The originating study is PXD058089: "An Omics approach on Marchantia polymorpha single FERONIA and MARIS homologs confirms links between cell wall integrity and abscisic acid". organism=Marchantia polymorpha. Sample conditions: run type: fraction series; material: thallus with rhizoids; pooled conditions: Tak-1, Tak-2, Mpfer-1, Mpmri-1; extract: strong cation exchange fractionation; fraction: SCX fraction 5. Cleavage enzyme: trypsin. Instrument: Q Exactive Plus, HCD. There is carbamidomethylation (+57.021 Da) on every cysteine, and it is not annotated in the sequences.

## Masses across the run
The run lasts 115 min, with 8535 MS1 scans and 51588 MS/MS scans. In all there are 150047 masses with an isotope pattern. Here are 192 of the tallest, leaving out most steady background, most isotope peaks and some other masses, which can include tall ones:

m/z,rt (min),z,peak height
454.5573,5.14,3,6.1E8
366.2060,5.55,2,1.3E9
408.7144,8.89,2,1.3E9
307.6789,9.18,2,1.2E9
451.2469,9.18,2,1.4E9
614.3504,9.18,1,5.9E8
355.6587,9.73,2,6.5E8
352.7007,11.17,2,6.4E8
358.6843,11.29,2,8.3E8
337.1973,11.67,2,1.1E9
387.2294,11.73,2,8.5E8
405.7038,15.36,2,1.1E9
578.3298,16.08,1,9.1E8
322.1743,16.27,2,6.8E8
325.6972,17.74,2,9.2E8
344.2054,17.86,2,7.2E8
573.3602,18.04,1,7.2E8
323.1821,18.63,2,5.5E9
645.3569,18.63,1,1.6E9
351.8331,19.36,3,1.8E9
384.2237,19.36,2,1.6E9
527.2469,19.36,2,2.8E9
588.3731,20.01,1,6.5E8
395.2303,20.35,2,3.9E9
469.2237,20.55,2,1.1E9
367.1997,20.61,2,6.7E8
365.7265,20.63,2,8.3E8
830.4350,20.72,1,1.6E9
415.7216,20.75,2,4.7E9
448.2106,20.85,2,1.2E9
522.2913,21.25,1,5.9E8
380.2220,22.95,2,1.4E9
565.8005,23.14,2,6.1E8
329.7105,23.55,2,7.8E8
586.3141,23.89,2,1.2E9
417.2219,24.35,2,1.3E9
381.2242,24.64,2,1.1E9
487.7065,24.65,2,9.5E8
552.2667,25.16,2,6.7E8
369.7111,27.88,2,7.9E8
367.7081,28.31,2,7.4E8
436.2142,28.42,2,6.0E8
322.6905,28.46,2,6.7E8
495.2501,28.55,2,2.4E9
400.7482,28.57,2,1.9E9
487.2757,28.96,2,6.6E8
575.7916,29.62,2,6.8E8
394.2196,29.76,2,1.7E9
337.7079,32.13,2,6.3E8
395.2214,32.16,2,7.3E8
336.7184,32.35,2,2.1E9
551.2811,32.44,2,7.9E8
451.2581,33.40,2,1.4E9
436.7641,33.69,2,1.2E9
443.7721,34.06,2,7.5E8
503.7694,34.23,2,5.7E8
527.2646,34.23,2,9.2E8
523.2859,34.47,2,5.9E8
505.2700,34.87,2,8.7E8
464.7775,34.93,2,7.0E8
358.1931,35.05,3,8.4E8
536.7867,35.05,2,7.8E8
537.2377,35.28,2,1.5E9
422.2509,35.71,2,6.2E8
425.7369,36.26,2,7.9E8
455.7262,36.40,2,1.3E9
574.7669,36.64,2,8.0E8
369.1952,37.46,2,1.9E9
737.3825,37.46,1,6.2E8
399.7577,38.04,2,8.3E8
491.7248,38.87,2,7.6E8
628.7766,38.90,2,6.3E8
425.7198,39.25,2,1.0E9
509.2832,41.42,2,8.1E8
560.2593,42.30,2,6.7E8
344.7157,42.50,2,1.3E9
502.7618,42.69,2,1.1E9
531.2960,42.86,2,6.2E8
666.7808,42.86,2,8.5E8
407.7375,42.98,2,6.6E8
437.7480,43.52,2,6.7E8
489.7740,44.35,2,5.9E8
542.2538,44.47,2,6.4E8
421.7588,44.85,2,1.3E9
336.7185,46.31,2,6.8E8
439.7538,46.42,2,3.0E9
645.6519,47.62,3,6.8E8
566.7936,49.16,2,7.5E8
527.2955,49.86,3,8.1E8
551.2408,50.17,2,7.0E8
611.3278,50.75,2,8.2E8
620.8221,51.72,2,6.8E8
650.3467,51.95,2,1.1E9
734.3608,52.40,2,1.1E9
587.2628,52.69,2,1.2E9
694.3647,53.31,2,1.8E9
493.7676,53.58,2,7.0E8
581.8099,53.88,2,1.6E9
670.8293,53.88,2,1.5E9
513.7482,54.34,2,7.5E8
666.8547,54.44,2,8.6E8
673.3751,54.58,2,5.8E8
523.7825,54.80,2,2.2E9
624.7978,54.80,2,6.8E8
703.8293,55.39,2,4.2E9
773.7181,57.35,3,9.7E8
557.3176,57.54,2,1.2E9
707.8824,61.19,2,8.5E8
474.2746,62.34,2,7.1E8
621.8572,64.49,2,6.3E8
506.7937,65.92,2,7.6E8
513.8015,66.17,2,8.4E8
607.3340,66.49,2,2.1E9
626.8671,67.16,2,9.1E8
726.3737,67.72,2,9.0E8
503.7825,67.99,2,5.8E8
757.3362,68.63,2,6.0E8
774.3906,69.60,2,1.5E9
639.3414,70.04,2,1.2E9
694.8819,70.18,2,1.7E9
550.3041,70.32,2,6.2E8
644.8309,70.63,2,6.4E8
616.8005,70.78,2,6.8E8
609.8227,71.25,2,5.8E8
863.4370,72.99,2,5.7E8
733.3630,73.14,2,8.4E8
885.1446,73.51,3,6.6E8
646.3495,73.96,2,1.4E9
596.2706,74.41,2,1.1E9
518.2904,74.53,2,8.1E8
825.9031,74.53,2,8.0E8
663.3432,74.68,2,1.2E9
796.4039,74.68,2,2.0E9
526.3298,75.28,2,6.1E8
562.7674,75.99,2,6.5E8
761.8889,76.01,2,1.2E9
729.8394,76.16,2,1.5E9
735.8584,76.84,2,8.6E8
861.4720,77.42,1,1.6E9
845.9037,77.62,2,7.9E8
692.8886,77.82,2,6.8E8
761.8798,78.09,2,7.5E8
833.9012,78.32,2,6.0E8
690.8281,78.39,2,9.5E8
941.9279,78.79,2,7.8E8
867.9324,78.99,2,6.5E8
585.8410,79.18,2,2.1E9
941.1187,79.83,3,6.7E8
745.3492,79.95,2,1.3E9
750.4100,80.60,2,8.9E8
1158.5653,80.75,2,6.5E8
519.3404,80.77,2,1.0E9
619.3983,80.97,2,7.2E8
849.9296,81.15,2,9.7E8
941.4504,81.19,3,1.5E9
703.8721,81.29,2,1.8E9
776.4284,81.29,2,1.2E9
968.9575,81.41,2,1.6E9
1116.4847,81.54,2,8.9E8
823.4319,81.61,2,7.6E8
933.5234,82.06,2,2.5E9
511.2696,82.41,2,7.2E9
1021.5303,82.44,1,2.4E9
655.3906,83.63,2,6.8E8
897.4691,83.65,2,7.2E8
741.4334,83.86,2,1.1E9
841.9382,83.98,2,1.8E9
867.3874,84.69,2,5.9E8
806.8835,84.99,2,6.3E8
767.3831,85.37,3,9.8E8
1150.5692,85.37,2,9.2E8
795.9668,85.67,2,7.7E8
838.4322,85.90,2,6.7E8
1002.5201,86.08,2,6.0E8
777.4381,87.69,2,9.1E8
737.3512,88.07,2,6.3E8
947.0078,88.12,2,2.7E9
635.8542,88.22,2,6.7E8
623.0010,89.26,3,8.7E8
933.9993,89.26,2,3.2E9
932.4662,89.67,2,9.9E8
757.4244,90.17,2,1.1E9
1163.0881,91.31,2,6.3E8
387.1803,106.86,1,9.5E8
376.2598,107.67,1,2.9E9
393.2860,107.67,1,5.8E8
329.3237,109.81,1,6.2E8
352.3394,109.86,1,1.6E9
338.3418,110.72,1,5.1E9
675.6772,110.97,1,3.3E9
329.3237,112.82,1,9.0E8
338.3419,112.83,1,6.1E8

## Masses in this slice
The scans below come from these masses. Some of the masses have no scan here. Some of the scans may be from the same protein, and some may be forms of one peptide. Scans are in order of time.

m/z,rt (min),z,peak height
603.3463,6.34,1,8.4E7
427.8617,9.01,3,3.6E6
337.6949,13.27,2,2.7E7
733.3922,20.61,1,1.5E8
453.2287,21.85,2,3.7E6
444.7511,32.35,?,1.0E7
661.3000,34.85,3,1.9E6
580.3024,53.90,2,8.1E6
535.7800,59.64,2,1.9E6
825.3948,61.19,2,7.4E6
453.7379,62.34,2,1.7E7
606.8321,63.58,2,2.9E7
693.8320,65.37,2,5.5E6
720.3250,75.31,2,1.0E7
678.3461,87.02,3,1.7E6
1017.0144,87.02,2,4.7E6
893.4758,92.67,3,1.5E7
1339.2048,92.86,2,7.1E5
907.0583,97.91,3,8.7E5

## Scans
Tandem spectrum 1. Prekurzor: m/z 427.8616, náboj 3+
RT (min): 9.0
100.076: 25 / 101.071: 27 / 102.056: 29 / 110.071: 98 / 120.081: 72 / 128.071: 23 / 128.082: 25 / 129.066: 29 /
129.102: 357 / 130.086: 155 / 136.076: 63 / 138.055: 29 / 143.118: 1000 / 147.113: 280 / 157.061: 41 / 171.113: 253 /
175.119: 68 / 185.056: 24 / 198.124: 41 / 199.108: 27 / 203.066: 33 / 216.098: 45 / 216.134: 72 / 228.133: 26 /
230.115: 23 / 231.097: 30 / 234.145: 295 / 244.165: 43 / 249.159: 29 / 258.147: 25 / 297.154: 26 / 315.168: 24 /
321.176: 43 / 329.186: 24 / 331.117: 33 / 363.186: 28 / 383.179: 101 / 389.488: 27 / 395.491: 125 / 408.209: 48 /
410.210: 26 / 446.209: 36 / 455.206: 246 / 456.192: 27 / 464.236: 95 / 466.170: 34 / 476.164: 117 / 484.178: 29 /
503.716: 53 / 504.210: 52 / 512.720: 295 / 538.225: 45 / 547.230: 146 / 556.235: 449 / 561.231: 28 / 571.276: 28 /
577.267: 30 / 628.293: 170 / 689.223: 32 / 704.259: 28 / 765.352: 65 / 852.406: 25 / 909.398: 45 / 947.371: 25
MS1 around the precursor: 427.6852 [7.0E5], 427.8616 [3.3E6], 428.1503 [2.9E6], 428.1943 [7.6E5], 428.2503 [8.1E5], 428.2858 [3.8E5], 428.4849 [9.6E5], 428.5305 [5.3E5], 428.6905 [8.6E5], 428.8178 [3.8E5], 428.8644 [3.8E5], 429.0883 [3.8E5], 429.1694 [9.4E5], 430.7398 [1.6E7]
Assignment: unknown

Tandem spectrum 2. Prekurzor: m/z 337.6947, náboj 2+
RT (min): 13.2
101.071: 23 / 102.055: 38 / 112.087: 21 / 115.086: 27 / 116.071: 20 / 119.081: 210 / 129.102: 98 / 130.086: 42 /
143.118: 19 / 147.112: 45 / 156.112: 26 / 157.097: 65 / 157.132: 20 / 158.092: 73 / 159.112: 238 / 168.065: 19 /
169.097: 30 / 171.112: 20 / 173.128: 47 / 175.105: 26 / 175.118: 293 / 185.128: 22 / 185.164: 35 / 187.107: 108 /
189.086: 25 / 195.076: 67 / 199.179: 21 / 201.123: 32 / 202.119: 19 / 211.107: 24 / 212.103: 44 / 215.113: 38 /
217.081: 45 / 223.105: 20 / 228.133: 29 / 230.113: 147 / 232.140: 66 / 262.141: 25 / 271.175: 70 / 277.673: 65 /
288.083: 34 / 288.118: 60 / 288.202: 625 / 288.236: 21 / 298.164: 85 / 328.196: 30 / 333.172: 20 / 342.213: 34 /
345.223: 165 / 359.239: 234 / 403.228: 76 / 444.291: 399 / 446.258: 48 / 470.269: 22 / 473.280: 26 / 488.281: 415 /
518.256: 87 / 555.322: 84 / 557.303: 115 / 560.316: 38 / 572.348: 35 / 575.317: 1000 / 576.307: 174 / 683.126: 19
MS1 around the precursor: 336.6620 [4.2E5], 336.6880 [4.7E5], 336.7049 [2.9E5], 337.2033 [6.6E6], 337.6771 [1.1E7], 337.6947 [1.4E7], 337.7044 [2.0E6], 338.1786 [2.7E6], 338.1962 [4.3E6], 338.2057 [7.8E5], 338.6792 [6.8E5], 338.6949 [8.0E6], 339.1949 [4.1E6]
Assignment: unassigned

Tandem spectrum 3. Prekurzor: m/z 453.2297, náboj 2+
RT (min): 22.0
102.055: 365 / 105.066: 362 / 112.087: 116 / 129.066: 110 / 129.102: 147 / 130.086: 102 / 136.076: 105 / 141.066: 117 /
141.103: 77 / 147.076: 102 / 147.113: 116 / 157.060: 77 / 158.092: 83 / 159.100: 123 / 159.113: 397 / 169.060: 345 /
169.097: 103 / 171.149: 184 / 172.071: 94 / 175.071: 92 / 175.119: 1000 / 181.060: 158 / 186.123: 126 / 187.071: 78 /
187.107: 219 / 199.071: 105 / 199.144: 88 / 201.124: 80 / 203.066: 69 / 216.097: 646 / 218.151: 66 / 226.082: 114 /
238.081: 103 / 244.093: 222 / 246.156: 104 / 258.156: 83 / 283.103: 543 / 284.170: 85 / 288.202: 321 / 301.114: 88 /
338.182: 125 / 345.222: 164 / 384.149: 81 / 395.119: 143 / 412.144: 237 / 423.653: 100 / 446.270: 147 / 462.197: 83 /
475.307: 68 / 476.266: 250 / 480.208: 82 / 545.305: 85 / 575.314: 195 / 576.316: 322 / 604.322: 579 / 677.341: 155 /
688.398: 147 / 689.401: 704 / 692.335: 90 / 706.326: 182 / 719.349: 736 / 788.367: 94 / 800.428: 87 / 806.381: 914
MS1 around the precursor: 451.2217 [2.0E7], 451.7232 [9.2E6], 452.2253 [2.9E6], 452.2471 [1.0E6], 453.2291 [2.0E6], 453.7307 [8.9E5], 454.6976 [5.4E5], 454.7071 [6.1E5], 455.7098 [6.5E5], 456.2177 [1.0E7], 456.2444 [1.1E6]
Assignment: VSDGAMVAR, 99%
Marked peaks: 175.119 (y1); 246.156 (y2); 345.222 (y3); 476.266 (y4); 604.322 (y6); 719.349 (y7); 806.381 (y8); 187.107 (b2); 158.092 (y1-17); 788.367 (y8-18); 169.097 (b2-18); 159.113 (a2); 244.093 (internal DGA); 112.087 (imm(R-17))

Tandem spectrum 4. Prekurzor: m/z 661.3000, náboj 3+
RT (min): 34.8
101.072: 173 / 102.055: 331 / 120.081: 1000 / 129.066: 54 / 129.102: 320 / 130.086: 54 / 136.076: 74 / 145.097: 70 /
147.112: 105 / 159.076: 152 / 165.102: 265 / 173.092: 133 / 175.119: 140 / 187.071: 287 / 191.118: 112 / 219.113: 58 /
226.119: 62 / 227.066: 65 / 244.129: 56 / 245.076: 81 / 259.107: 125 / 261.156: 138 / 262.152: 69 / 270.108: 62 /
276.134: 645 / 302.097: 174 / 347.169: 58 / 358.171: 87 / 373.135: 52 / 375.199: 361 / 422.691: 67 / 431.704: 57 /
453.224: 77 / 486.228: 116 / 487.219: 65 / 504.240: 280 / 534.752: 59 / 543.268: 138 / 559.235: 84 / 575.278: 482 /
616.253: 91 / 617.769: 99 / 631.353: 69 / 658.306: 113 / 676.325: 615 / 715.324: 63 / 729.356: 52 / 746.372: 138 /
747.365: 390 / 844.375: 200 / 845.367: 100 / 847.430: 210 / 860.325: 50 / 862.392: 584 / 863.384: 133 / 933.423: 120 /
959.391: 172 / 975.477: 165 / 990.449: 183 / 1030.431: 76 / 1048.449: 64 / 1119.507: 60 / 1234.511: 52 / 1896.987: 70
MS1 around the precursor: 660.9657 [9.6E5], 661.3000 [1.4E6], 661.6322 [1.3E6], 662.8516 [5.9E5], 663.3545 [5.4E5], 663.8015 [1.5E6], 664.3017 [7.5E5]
Assignment: FQVKEDDAGEDATAENNK picked at isotope +1, 99%
Marked peaks: 147.112 (y1); 261.156 (y2); 504.240 (y4); 575.278 (y5); 676.325 (y6); 1048.449 (y10); 276.134 (b2); 375.199 (b3); 747.365 (b6); 862.392 (b7); 431.704 (b7^2+); 933.423 (b8); 990.449 (b9); 1119.507 (b10); 1234.511 (b11); 617.769 (b11^2+); 129.102 (y1-18); 130.086 (y1-17); 244.129 (y2-17); 486.228 (y4-18); 487.219 (y4-17); 658.306 (y6-18); 1030.431 (y10-18); 259.107 (b2-17); 358.171 (b3-17); 729.356 (b6-18); 844.375 (b7-18); 845.367 (b7-17); 422.691 (b7-18^2+); 129.066 (internal AG); 145.097 (internal AT-28); 159.076 (internal DA-28); 173.092 (internal AT); 187.071 (internal DA); 227.066 (internal ED-18); 245.076 (internal ED); 302.097 (internal DDA); 373.135 (internal DAGE); 101.072 (imm(Q)); 102.055 (imm(E)); 120.081 (imm(F))

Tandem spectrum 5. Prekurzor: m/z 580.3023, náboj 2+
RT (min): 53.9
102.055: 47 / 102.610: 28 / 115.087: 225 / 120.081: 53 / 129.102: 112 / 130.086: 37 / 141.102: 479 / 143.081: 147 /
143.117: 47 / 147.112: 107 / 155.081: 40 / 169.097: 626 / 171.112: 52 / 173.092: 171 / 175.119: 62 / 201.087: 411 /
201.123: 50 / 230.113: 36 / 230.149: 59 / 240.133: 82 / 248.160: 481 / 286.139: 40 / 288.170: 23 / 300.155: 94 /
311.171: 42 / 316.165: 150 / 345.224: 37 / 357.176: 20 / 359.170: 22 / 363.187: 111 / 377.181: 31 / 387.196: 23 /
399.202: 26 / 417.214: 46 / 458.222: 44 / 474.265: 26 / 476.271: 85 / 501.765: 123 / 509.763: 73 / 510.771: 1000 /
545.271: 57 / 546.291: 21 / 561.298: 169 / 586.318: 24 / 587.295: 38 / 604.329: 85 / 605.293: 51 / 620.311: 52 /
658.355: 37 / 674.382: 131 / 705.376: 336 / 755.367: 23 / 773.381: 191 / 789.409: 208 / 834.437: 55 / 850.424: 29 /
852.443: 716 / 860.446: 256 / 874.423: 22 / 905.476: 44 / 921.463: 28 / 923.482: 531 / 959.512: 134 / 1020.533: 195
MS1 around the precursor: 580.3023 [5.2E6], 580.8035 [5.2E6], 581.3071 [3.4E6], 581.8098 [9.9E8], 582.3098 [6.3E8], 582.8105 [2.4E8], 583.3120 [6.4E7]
Assignment: AEVADISEAVR, 99%
Marked peaks: 175.119 (y1); 345.224 (y3); 474.265 (y4); 561.298 (y5); 674.382 (y6); 789.409 (y7); 860.446 (y8); 959.512 (y9); 201.087 (b2); 300.155 (b3); 173.092 (a2); 102.055 (imm(E))

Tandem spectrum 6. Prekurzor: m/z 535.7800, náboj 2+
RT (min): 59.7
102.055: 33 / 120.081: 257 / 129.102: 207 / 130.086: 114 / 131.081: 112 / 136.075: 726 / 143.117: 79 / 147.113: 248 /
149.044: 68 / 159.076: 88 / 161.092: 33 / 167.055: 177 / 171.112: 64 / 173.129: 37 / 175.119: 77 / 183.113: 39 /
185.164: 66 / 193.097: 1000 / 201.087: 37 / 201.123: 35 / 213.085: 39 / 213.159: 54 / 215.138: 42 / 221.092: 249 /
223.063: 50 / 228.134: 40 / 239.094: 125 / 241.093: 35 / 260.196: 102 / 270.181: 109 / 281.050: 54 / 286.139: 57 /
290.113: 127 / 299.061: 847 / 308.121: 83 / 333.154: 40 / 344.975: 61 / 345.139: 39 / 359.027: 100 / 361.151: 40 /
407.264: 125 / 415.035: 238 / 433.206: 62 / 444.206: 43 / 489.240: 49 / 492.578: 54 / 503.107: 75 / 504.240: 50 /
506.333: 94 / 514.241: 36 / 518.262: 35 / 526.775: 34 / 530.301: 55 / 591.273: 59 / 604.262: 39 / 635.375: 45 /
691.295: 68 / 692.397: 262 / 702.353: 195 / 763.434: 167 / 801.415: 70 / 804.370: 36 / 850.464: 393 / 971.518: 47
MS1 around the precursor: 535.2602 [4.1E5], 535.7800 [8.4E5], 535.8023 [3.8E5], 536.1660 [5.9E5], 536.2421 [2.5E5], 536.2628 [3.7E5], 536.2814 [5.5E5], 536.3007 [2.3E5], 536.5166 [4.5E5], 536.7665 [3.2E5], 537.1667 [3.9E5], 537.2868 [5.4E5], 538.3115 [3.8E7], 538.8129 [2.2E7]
Assignment: GYSAGEVFIK, 99%
Marked peaks: 147.113 (y1); 260.196 (y2); 407.264 (y3); 506.333 (y4); 635.375 (y5); 692.397 (y6); 763.434 (y7); 850.464 (y8); 221.092 (b2); 308.121 (b3); 129.102 (y1-18); 130.086 (y1-17); 290.113 (b3-18); 361.151 (b4-18); 193.097 (a2); 526.775 (parent-18^2+); 131.081 (internal SA-28); 159.076 (internal SA); 286.139 (internal GEV); 345.139 (internal SAGE); 433.206 (internal GEVF); 102.055 (imm(E)); 120.081 (imm(F)); 136.075 (imm(Y))

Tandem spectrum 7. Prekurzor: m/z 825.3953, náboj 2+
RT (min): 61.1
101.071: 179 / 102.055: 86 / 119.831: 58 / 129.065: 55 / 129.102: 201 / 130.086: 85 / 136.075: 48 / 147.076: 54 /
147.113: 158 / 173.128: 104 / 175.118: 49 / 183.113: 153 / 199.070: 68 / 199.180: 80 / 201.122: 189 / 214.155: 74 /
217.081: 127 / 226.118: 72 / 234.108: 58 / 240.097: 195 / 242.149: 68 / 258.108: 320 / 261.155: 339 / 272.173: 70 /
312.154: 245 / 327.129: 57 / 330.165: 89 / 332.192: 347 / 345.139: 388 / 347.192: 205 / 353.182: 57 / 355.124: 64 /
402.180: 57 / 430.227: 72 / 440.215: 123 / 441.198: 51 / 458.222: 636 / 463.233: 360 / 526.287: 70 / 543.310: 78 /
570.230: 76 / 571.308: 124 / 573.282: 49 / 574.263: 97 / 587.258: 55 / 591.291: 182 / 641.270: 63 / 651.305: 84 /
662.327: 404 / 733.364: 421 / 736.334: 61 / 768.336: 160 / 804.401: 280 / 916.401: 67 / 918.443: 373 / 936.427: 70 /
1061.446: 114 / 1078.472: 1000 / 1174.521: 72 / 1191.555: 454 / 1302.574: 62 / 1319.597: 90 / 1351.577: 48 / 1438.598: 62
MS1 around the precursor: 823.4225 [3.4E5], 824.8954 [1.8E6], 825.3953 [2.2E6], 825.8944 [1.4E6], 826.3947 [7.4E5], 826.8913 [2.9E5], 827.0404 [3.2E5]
Assignment: ISEQICNAAAQMANK picked at isotope +1, 99%
Marked peaks: 147.113 (y1); 261.155 (y2); 332.192 (y3); 463.233 (y4); 591.291 (y5); 662.327 (y6); 733.364 (y7); 804.401 (y8); 918.443 (y9); 1078.472 (y10); 1191.555 (y11); 201.122 (b2); 330.165 (b3); 458.222 (b4); 571.308 (b5); 129.102 (y1-18); 130.086 (y1-17); 574.263 (y5-17); 1061.446 (y10-17); 1174.521 (y11-17); 183.113 (b2-18); 312.154 (b3-18); 440.215 (b4-18); 441.198 (b4-17); 173.128 (a2); 430.227 (a4); 543.310 (a5); 199.070 (internal SE-18); 214.155 (internal QI-28); 217.081 (internal SE); 240.097 (internal EQ-18); 242.149 (internal QI); 258.108 (internal EQ); 327.129 (internal SEQ-18); 345.139 (internal SEQ); 402.180 (internal QIC); 101.071 (imm(Q)); 102.055 (imm(E))

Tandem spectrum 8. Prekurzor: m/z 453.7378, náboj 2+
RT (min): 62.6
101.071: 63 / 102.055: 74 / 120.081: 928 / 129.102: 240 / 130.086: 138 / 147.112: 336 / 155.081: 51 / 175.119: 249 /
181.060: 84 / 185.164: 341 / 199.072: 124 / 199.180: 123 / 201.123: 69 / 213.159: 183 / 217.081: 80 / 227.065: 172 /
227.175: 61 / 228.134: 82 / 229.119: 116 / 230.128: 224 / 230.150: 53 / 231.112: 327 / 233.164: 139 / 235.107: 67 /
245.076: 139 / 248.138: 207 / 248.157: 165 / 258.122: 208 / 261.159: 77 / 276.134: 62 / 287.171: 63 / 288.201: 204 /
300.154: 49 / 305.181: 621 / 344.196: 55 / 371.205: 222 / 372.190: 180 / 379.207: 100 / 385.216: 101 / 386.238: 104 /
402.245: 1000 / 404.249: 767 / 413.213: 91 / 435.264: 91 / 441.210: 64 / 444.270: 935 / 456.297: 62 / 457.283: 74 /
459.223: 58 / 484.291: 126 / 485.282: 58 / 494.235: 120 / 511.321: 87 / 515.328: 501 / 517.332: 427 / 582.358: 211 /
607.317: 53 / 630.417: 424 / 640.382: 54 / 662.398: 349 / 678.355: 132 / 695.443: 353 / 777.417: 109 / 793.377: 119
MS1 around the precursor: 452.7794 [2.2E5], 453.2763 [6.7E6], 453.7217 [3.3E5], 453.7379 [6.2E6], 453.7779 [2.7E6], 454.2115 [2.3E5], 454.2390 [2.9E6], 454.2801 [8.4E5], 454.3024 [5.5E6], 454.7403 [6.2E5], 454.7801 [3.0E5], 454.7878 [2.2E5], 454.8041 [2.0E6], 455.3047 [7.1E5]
Assignment: EDFINIR, 99%
Marked peaks: 175.119 (y1); 288.201 (y2); 402.245 (y3); 515.328 (y4); 662.398 (y5); 777.417 (y6); 245.076 (b2); 385.216 (y3-17); 227.065 (b2-18); 102.055 (a1); 217.081 (a2); 120.081 (imm(F))

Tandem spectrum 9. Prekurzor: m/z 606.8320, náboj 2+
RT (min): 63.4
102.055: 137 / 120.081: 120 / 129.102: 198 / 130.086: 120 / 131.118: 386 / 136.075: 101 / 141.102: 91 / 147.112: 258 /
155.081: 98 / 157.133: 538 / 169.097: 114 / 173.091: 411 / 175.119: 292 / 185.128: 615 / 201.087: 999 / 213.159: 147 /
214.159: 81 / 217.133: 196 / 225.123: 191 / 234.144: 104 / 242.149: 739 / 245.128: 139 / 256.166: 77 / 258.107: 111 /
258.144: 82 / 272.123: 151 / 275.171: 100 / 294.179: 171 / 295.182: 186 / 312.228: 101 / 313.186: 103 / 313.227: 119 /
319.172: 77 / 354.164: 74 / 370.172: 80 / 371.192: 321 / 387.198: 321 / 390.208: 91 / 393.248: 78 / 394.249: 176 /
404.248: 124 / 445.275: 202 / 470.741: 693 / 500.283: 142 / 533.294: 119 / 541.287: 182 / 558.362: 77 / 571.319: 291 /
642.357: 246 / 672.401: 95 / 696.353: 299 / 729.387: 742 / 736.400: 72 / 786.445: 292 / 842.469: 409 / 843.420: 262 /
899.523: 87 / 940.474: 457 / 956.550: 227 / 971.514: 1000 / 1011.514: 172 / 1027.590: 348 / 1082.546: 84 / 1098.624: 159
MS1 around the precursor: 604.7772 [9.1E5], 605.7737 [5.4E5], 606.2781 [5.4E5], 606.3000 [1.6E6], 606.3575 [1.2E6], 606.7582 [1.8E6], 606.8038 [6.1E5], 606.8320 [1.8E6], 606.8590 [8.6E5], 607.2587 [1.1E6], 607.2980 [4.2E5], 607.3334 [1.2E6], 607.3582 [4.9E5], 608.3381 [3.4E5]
Assignment: LQELSAALPDR, 99%
Marked peaks: 175.119 (y1); 387.198 (y3); 500.283 (y4); 729.387 (y7); 842.469 (y8); 971.514 (y9); 242.149 (b2); 371.192 (b3); 370.172 (y3-17); 1082.546 (y10-17); 541.287 (y10-18^2+); 225.123 (b2-17); 354.164 (b3-17); 696.353 (b7-17); 102.055 (imm(E))
Likely also present: IAAGLNNLGIQK, 2+, precursor 606.36. Ions: 147.112 (y1); 185.128 (b2); 256.166 (b3); 275.171 (y2); 313.186 (b4); 445.275 (y4); 558.362 (y5); 672.401 (y6); 786.445 (y7); 899.523 (y8); 956.550 (y9); 1027.590 (y10); 1098.624 (y11)

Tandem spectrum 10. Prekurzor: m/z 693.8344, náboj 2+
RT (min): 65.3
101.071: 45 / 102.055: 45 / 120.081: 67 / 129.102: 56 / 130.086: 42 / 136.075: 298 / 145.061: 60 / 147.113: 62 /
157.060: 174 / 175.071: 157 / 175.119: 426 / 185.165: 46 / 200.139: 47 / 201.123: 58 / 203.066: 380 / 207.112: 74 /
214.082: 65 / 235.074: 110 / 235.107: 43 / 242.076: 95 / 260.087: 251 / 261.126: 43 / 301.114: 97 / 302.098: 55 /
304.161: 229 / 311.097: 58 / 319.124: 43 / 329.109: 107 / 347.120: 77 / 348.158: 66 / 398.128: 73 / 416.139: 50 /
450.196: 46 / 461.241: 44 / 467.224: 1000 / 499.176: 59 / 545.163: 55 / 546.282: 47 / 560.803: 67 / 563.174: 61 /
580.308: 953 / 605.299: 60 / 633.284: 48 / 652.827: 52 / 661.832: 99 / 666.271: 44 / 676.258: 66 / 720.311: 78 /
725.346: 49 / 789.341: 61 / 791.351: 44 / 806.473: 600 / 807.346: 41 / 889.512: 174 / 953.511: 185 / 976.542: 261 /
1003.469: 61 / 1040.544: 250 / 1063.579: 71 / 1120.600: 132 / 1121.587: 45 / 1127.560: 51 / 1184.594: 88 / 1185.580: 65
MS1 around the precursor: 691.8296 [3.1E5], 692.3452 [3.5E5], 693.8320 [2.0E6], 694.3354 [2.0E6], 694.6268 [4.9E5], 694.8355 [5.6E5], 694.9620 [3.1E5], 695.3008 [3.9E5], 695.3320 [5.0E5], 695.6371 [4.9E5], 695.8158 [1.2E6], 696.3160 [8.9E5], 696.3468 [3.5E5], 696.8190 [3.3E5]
Assignment: SDGSSM[Oxidation]LLIYER, 99%
Marked peaks: 175.119 (y1); 304.161 (y2); 467.224 (y3); 580.308 (y4); 806.473 (y6); 953.511 (y7); 1040.544 (y8); 1184.594 (y10); 203.066 (b2); 260.087 (b3); 347.120 (b4); 807.346 (b8); 450.196 (y3-17); 889.512 (y7-64); 976.542 (y8-64); 1063.579 (y9-64); 1120.600 (y10-64); 242.076 (b3-18); 329.109 (b4-18); 416.139 (b5-18); 563.174 (b6-18); 676.258 (b7-18); 789.341 (b8-18); 175.071 (a2); 319.124 (a4); 661.832 (parent-64^2+); 145.061 (internal GS); 235.074 (internal SM[Oxidation]); 261.126 (internal M[Oxidation]L); 348.158 (internal SM[Oxidation]L); 461.241 (internal SM[Oxidation]LL); 102.055 (imm(E)); 136.075 (imm(Y))

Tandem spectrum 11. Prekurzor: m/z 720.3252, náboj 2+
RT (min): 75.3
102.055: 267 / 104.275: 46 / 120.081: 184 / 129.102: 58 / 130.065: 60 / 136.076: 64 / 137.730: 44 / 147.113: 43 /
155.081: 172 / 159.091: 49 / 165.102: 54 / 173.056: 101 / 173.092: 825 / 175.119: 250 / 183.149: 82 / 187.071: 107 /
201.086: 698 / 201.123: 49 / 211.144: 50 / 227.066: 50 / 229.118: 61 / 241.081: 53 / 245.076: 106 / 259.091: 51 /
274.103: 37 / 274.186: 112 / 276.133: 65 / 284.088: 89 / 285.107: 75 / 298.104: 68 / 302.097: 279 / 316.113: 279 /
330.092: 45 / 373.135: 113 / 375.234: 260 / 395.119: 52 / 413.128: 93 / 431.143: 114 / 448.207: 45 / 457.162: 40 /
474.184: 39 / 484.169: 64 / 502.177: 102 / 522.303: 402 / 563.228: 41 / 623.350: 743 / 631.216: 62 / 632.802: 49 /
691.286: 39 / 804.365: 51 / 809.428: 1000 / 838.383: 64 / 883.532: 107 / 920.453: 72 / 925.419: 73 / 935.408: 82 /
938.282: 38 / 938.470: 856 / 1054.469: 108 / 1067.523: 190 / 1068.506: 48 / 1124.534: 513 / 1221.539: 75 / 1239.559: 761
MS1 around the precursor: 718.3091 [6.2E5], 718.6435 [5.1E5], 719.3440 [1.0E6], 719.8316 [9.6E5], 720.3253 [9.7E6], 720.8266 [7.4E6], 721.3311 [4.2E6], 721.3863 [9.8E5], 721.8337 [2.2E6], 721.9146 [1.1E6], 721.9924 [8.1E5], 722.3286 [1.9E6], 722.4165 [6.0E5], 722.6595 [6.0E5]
Assignment: AEDGEEWTFTVR, 99%
Marked peaks: 175.119 (y1); 274.186 (y2); 375.234 (y3); 522.303 (y4); 623.350 (y5); 809.428 (y6); 938.470 (y7); 1124.534 (y9); 1239.559 (y10); 201.086 (b2); 316.113 (b3); 373.135 (b4); 502.177 (b5); 631.216 (b6); 920.453 (y7-18); 1221.539 (y10-18); 298.104 (b3-18); 484.169 (b5-18); 173.092 (a2); 474.184 (a5); 173.056 (internal DG); 187.071 (internal GE); 201.123 (internal TV); 227.066 (internal ED-18); 241.081 (internal EE-18); 245.076 (internal ED); 259.091 (internal EE); 284.088 (internal EDG-18); 302.097 (internal EDG); 431.143 (internal EDGE); 102.055 (imm(E)); 120.081 (imm(F)); 159.091 (imm(W))

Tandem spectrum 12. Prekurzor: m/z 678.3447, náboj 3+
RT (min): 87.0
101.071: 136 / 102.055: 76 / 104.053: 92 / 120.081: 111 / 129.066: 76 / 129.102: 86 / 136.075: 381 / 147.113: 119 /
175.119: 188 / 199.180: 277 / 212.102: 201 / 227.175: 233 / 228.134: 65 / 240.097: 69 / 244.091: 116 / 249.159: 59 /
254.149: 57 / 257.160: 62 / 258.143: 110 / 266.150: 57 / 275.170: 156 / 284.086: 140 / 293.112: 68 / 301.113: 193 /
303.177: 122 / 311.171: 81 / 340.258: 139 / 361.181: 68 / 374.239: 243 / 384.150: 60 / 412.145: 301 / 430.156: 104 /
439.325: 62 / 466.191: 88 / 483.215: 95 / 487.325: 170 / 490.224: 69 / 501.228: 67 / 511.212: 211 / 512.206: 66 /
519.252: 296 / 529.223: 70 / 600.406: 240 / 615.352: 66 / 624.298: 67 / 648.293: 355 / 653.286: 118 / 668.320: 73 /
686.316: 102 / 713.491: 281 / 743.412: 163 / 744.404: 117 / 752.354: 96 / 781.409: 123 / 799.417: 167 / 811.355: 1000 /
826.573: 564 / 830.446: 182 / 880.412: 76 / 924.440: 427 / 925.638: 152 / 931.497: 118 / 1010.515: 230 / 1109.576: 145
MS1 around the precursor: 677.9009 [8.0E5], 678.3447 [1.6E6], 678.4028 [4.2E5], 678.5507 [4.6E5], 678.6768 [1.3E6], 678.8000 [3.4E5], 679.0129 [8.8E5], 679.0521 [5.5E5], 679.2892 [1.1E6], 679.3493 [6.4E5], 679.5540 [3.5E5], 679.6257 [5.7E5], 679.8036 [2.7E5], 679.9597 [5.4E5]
Assignment: LGTEGLDLPNVIYESEQR, 90%
Marked peaks: 175.119 (y1); 303.177 (y2); 519.252 (y4); 648.293 (y5); 811.355 (y6); 924.440 (y7); 799.417 (b8); 1010.515 (b10); 1109.576 (b11); 254.149 (b3-18); 668.320 (b7-18); 781.409 (b8-18); 311.171 (internal PNV); 101.071 (imm(Q)); 102.055 (imm(E)); 136.075 (imm(Y))
Likely also present: EGDQVLLLIVQK, 2+, precursor 677.90. Ions: 147.113 (y1); 275.170 (y2); 374.239 (y3); 430.156 (b4); 487.325 (y4); 529.223 (b5); 600.406 (y5); 713.491 (y6); 826.573 (y7); 925.638 (y8)

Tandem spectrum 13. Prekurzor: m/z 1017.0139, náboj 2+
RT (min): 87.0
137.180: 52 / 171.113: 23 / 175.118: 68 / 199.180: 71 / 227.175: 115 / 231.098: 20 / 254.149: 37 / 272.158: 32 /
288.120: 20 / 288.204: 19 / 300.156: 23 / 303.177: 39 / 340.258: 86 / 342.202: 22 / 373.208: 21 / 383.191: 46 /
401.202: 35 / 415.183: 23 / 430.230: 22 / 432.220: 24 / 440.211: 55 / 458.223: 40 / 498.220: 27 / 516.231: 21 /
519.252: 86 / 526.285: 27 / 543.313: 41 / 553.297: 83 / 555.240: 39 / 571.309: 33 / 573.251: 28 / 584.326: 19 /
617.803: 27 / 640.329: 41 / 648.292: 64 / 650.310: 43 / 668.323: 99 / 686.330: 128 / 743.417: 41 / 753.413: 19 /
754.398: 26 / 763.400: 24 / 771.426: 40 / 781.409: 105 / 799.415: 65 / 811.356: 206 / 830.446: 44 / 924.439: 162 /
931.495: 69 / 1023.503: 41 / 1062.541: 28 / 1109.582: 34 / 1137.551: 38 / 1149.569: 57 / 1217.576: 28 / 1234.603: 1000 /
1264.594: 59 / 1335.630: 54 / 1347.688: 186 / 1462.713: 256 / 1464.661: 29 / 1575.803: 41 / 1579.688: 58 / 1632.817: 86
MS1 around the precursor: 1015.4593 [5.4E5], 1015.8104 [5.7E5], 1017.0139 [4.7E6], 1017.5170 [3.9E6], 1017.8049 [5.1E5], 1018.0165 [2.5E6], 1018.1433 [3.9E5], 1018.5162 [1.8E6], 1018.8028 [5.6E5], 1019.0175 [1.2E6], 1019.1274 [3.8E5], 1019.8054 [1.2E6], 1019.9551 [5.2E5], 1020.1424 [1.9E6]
The same neutral mass as scan 12, in a different charge state and at about the same time. The peaks in common include that scan's b8, b11, y1, y2, y4, y5, y6 and y7.
Assignment: LGTEGLDLPNVIYESEQR, 99%
Marked peaks: 175.118 (y1); 303.177 (y2); 432.220 (y3); 519.252 (y4); 648.292 (y5); 811.356 (y6); 924.439 (y7); 1023.503 (y8); 1137.551 (y9); 1234.603 (y10); 617.803 (y10^2+); 1347.688 (y11); 1462.713 (y12); 1575.803 (y13); 1632.817 (y14); 171.113 (b2); 272.158 (b3); 401.202 (b4); 458.223 (b5); 571.309 (b6); 686.330 (b7); 799.415 (b8); 1109.582 (b11); 1217.576 (y10-17); 254.149 (b3-18); 383.191 (b4-18); 440.211 (b5-18); 553.297 (b6-18); 668.323 (b7-18); 781.409 (b8-18); 373.208 (a4); 430.230 (a5); 543.313 (a6); 771.426 (a8); 231.098 (internal TE); 288.120 (internal GTE); 300.156 (internal EGL); 342.202 (internal LDL); 415.183 (internal EGLD)

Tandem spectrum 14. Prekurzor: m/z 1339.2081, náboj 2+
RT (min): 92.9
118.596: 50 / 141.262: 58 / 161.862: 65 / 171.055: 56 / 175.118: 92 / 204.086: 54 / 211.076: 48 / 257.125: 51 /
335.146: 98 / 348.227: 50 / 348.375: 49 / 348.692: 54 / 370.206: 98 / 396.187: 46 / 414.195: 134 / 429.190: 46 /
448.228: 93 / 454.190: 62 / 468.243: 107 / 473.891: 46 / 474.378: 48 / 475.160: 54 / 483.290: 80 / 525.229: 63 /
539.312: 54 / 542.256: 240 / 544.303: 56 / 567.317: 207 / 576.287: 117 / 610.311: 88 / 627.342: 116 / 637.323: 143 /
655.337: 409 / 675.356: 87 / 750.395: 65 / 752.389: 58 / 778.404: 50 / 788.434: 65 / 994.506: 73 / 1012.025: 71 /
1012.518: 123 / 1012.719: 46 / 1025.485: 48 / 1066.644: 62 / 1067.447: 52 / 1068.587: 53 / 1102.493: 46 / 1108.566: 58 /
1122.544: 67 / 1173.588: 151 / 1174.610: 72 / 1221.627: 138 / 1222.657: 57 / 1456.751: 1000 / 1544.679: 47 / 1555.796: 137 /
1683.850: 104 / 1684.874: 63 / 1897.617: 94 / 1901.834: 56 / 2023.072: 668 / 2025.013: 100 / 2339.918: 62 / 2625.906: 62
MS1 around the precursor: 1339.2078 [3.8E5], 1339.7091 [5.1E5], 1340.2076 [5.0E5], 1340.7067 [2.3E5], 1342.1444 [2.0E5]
Assignment: GDLGAQIPLEQVPSVQQEIVQLCR, 99%
Marked peaks: 175.118 (y1); 335.146 (y2); 448.228 (y3); 576.287 (y4); 675.356 (y5); 788.434 (y6); 1173.588 (y9); 1456.751 (y12); 1555.796 (y13); 778.404 (y13^2+); 1683.850 (y14); 2023.072 (y17); 1012.025 (y17^2+); 1068.587 (y18^2+); 414.195 (b5); 542.256 (b6); 655.337 (b7); 752.389 (b8); 994.506 (b10); 1221.627 (b12); 396.187 (b5-18); 525.229 (b6-17); 637.323 (b7-18); 627.342 (a7); 370.206 (internal LGAQ); 468.243 (internal PLEQ); 1012.518 (y17^2+ 13C)

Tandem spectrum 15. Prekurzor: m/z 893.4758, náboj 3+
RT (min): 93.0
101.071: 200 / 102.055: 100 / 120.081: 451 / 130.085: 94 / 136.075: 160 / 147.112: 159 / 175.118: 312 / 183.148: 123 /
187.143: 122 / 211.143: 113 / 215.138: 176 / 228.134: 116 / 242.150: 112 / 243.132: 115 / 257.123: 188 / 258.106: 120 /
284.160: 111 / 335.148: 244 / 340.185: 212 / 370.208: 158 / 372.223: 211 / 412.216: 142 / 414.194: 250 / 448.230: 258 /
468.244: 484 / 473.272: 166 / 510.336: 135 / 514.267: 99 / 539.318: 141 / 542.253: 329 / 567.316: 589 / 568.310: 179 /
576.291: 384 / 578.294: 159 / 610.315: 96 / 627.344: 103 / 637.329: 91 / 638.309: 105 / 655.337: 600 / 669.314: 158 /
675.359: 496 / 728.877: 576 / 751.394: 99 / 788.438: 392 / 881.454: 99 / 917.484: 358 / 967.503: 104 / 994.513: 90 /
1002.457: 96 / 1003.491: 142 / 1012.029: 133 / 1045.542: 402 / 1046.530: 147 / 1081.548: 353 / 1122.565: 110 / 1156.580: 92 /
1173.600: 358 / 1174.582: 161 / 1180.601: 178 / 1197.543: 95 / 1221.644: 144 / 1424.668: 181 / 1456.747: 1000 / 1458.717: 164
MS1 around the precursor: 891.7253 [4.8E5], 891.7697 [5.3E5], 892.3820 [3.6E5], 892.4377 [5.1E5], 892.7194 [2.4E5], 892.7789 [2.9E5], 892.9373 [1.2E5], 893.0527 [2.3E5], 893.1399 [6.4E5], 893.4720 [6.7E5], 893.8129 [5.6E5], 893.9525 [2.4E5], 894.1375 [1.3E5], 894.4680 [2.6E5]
Assignment: GDLGAQIPLEQVPSVQQEIVQLCR picked at isotope +1, 99%
Marked peaks: 175.118 (y1); 335.148 (y2); 448.230 (y3); 576.291 (y4); 675.359 (y5); 788.438 (y6); 917.484 (y7); 1045.542 (y8); 1173.600 (y9); 1456.747 (y12); 728.877 (y12^2+); 1012.029 (y17^2+); 414.194 (b5); 542.253 (b6); 655.337 (b7); 994.513 (b10); 1122.565 (b11); 1221.644 (b12); 514.267 (y8-18^2+); 1156.580 (y9-17); 578.294 (y9-18^2+); 637.329 (b7-18); 638.309 (b7-17); 627.344 (a7); 183.148 (internal IP-28); 211.143 (internal IP); 215.138 (internal LE-28); 228.134 (internal QV); 242.150 (internal QI); 243.132 (internal LE); 257.123 (internal QQ); 258.106 (internal EQ); 284.160 (internal VPS); 340.185 (internal PLE); 370.208 (internal LGAQ); 412.216 (internal QVPS); 468.244 (internal PLEQ); 669.314 (internal PSVQQE); 101.071 (imm(Q)); 102.055 (imm(E))

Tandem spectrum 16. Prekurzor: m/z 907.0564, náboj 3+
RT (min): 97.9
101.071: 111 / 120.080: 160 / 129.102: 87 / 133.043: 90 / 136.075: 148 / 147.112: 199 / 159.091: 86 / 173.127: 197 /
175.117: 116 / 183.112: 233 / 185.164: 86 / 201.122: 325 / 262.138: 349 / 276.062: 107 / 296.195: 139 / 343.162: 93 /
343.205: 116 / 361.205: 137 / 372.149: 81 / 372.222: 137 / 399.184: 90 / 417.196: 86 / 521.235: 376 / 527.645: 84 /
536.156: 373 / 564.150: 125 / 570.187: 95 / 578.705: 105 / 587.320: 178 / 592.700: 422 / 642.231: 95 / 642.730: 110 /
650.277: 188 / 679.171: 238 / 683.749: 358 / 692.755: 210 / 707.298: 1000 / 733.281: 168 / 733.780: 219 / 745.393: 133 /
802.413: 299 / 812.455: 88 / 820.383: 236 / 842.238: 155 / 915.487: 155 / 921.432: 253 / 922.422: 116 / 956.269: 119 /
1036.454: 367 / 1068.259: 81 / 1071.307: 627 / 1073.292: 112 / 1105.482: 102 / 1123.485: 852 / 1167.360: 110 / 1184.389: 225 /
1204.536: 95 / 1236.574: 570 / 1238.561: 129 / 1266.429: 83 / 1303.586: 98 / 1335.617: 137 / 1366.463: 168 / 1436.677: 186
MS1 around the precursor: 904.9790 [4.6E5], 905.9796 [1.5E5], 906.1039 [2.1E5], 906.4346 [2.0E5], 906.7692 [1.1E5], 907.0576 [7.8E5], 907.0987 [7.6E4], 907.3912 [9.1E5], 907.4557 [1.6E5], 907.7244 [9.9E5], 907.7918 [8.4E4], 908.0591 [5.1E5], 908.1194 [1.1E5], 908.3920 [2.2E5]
Assignment: CDCQDYNDIVTVLSDTIGECVDK, 99%
Marked peaks: 147.112 (y1); 262.138 (y2); 361.205 (y3); 521.235 (y4); 650.277 (y5); 707.298 (y6); 820.383 (y7); 921.432 (y8); 1036.454 (y9); 1123.485 (y10); 1236.574 (y11); 1436.677 (y13); 276.062 (b2); 564.150 (b4); 679.171 (b5); 842.238 (b6); 1071.307 (b8); 1184.389 (b9); 129.102 (y1-18); 1105.482 (y10-18); 1167.360 (b9-17); 1266.429 (b10-17); 133.043 (a1); 536.156 (a4); 173.127 (internal VT-28); 183.112 (internal VT-18); 201.122 (internal VT); 343.162 (internal NDI); 417.196 (internal LSDT); 101.071 (imm(Q)); 136.075 (imm(Y))

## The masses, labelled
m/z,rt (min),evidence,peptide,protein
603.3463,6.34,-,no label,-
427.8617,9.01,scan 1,no label,-
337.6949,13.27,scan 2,no label,-
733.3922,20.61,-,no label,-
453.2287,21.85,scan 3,VSDGAMVAR,Pyruvate kinase (A0A176VLF3)
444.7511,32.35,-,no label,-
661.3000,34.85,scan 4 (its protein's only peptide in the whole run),FQVKEDDAGEDATAENNK picked at isotope +1,signal peptidase I (A0A176WMG3) (rests on one peptide)
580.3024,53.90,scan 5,AEVADISEAVR,Pyruvate kinase (A0A176VLF3)
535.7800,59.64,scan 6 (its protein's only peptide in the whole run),GYSAGEVFIK,signal peptidase I (A0A176WMG3) (rests on one peptide)
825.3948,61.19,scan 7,ISEQICNAAAQMANK picked at isotope +1,Pyruvate kinase (A0A176VLF3)
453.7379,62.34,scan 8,EDFINIR,Uncharacterized protein (A0AAF6B0G2)
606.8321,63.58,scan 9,LQELSAALPDR,Pyruvate kinase (A0A176VLF3)
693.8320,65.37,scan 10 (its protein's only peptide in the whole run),SDGSSM[Oxidation]LLIYER,Cupin type-2 domain-containing protein (A0A176WRN0) (rests on one peptide)
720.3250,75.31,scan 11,AEDGEEWTFTVR,Pyruvate kinase (A0A176VLF3)
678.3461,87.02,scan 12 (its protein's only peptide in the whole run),LGTEGLDLPNVIYESEQR,Uncharacterized protein (A0A176W0P5) (rests on one peptide)
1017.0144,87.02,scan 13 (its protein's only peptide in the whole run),LGTEGLDLPNVIYESEQR,Uncharacterized protein (A0A176W0P5) (rests on one peptide)
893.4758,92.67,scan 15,GDLGAQIPLEQVPSVQQEIVQLCR picked at isotope +1,Pyruvate kinase (A0A176VLF3)
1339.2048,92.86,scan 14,GDLGAQIPLEQVPSVQQEIVQLCR,Pyruvate kinase (A0A176VLF3)
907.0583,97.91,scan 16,CDCQDYNDIVTVLSDTIGECVDK,Uncharacterized protein (A0AAF6B0G2)

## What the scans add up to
- Scans 3, 5, 7, 9, 11, 14 and 15: 6 peptides of Pyruvate kinase (AXG93_3833s1110, A0A176VLF3). These scans cover residues 224-235, 385-417, 442-452 and 499-524 of its 629 residues.
- Scans 4 and 6: 2 peptides of signal peptidase I (AXG93_2685s1000, A0A176WMG3). These scans cover residues 200-217 and 300-309 of its 422 residues.
- Scans 8 and 16: 2 peptides of Uncharacterized protein (Mp_3g13600, A0AAF6B0G2). These scans cover residues 39-68 of its 160 residues.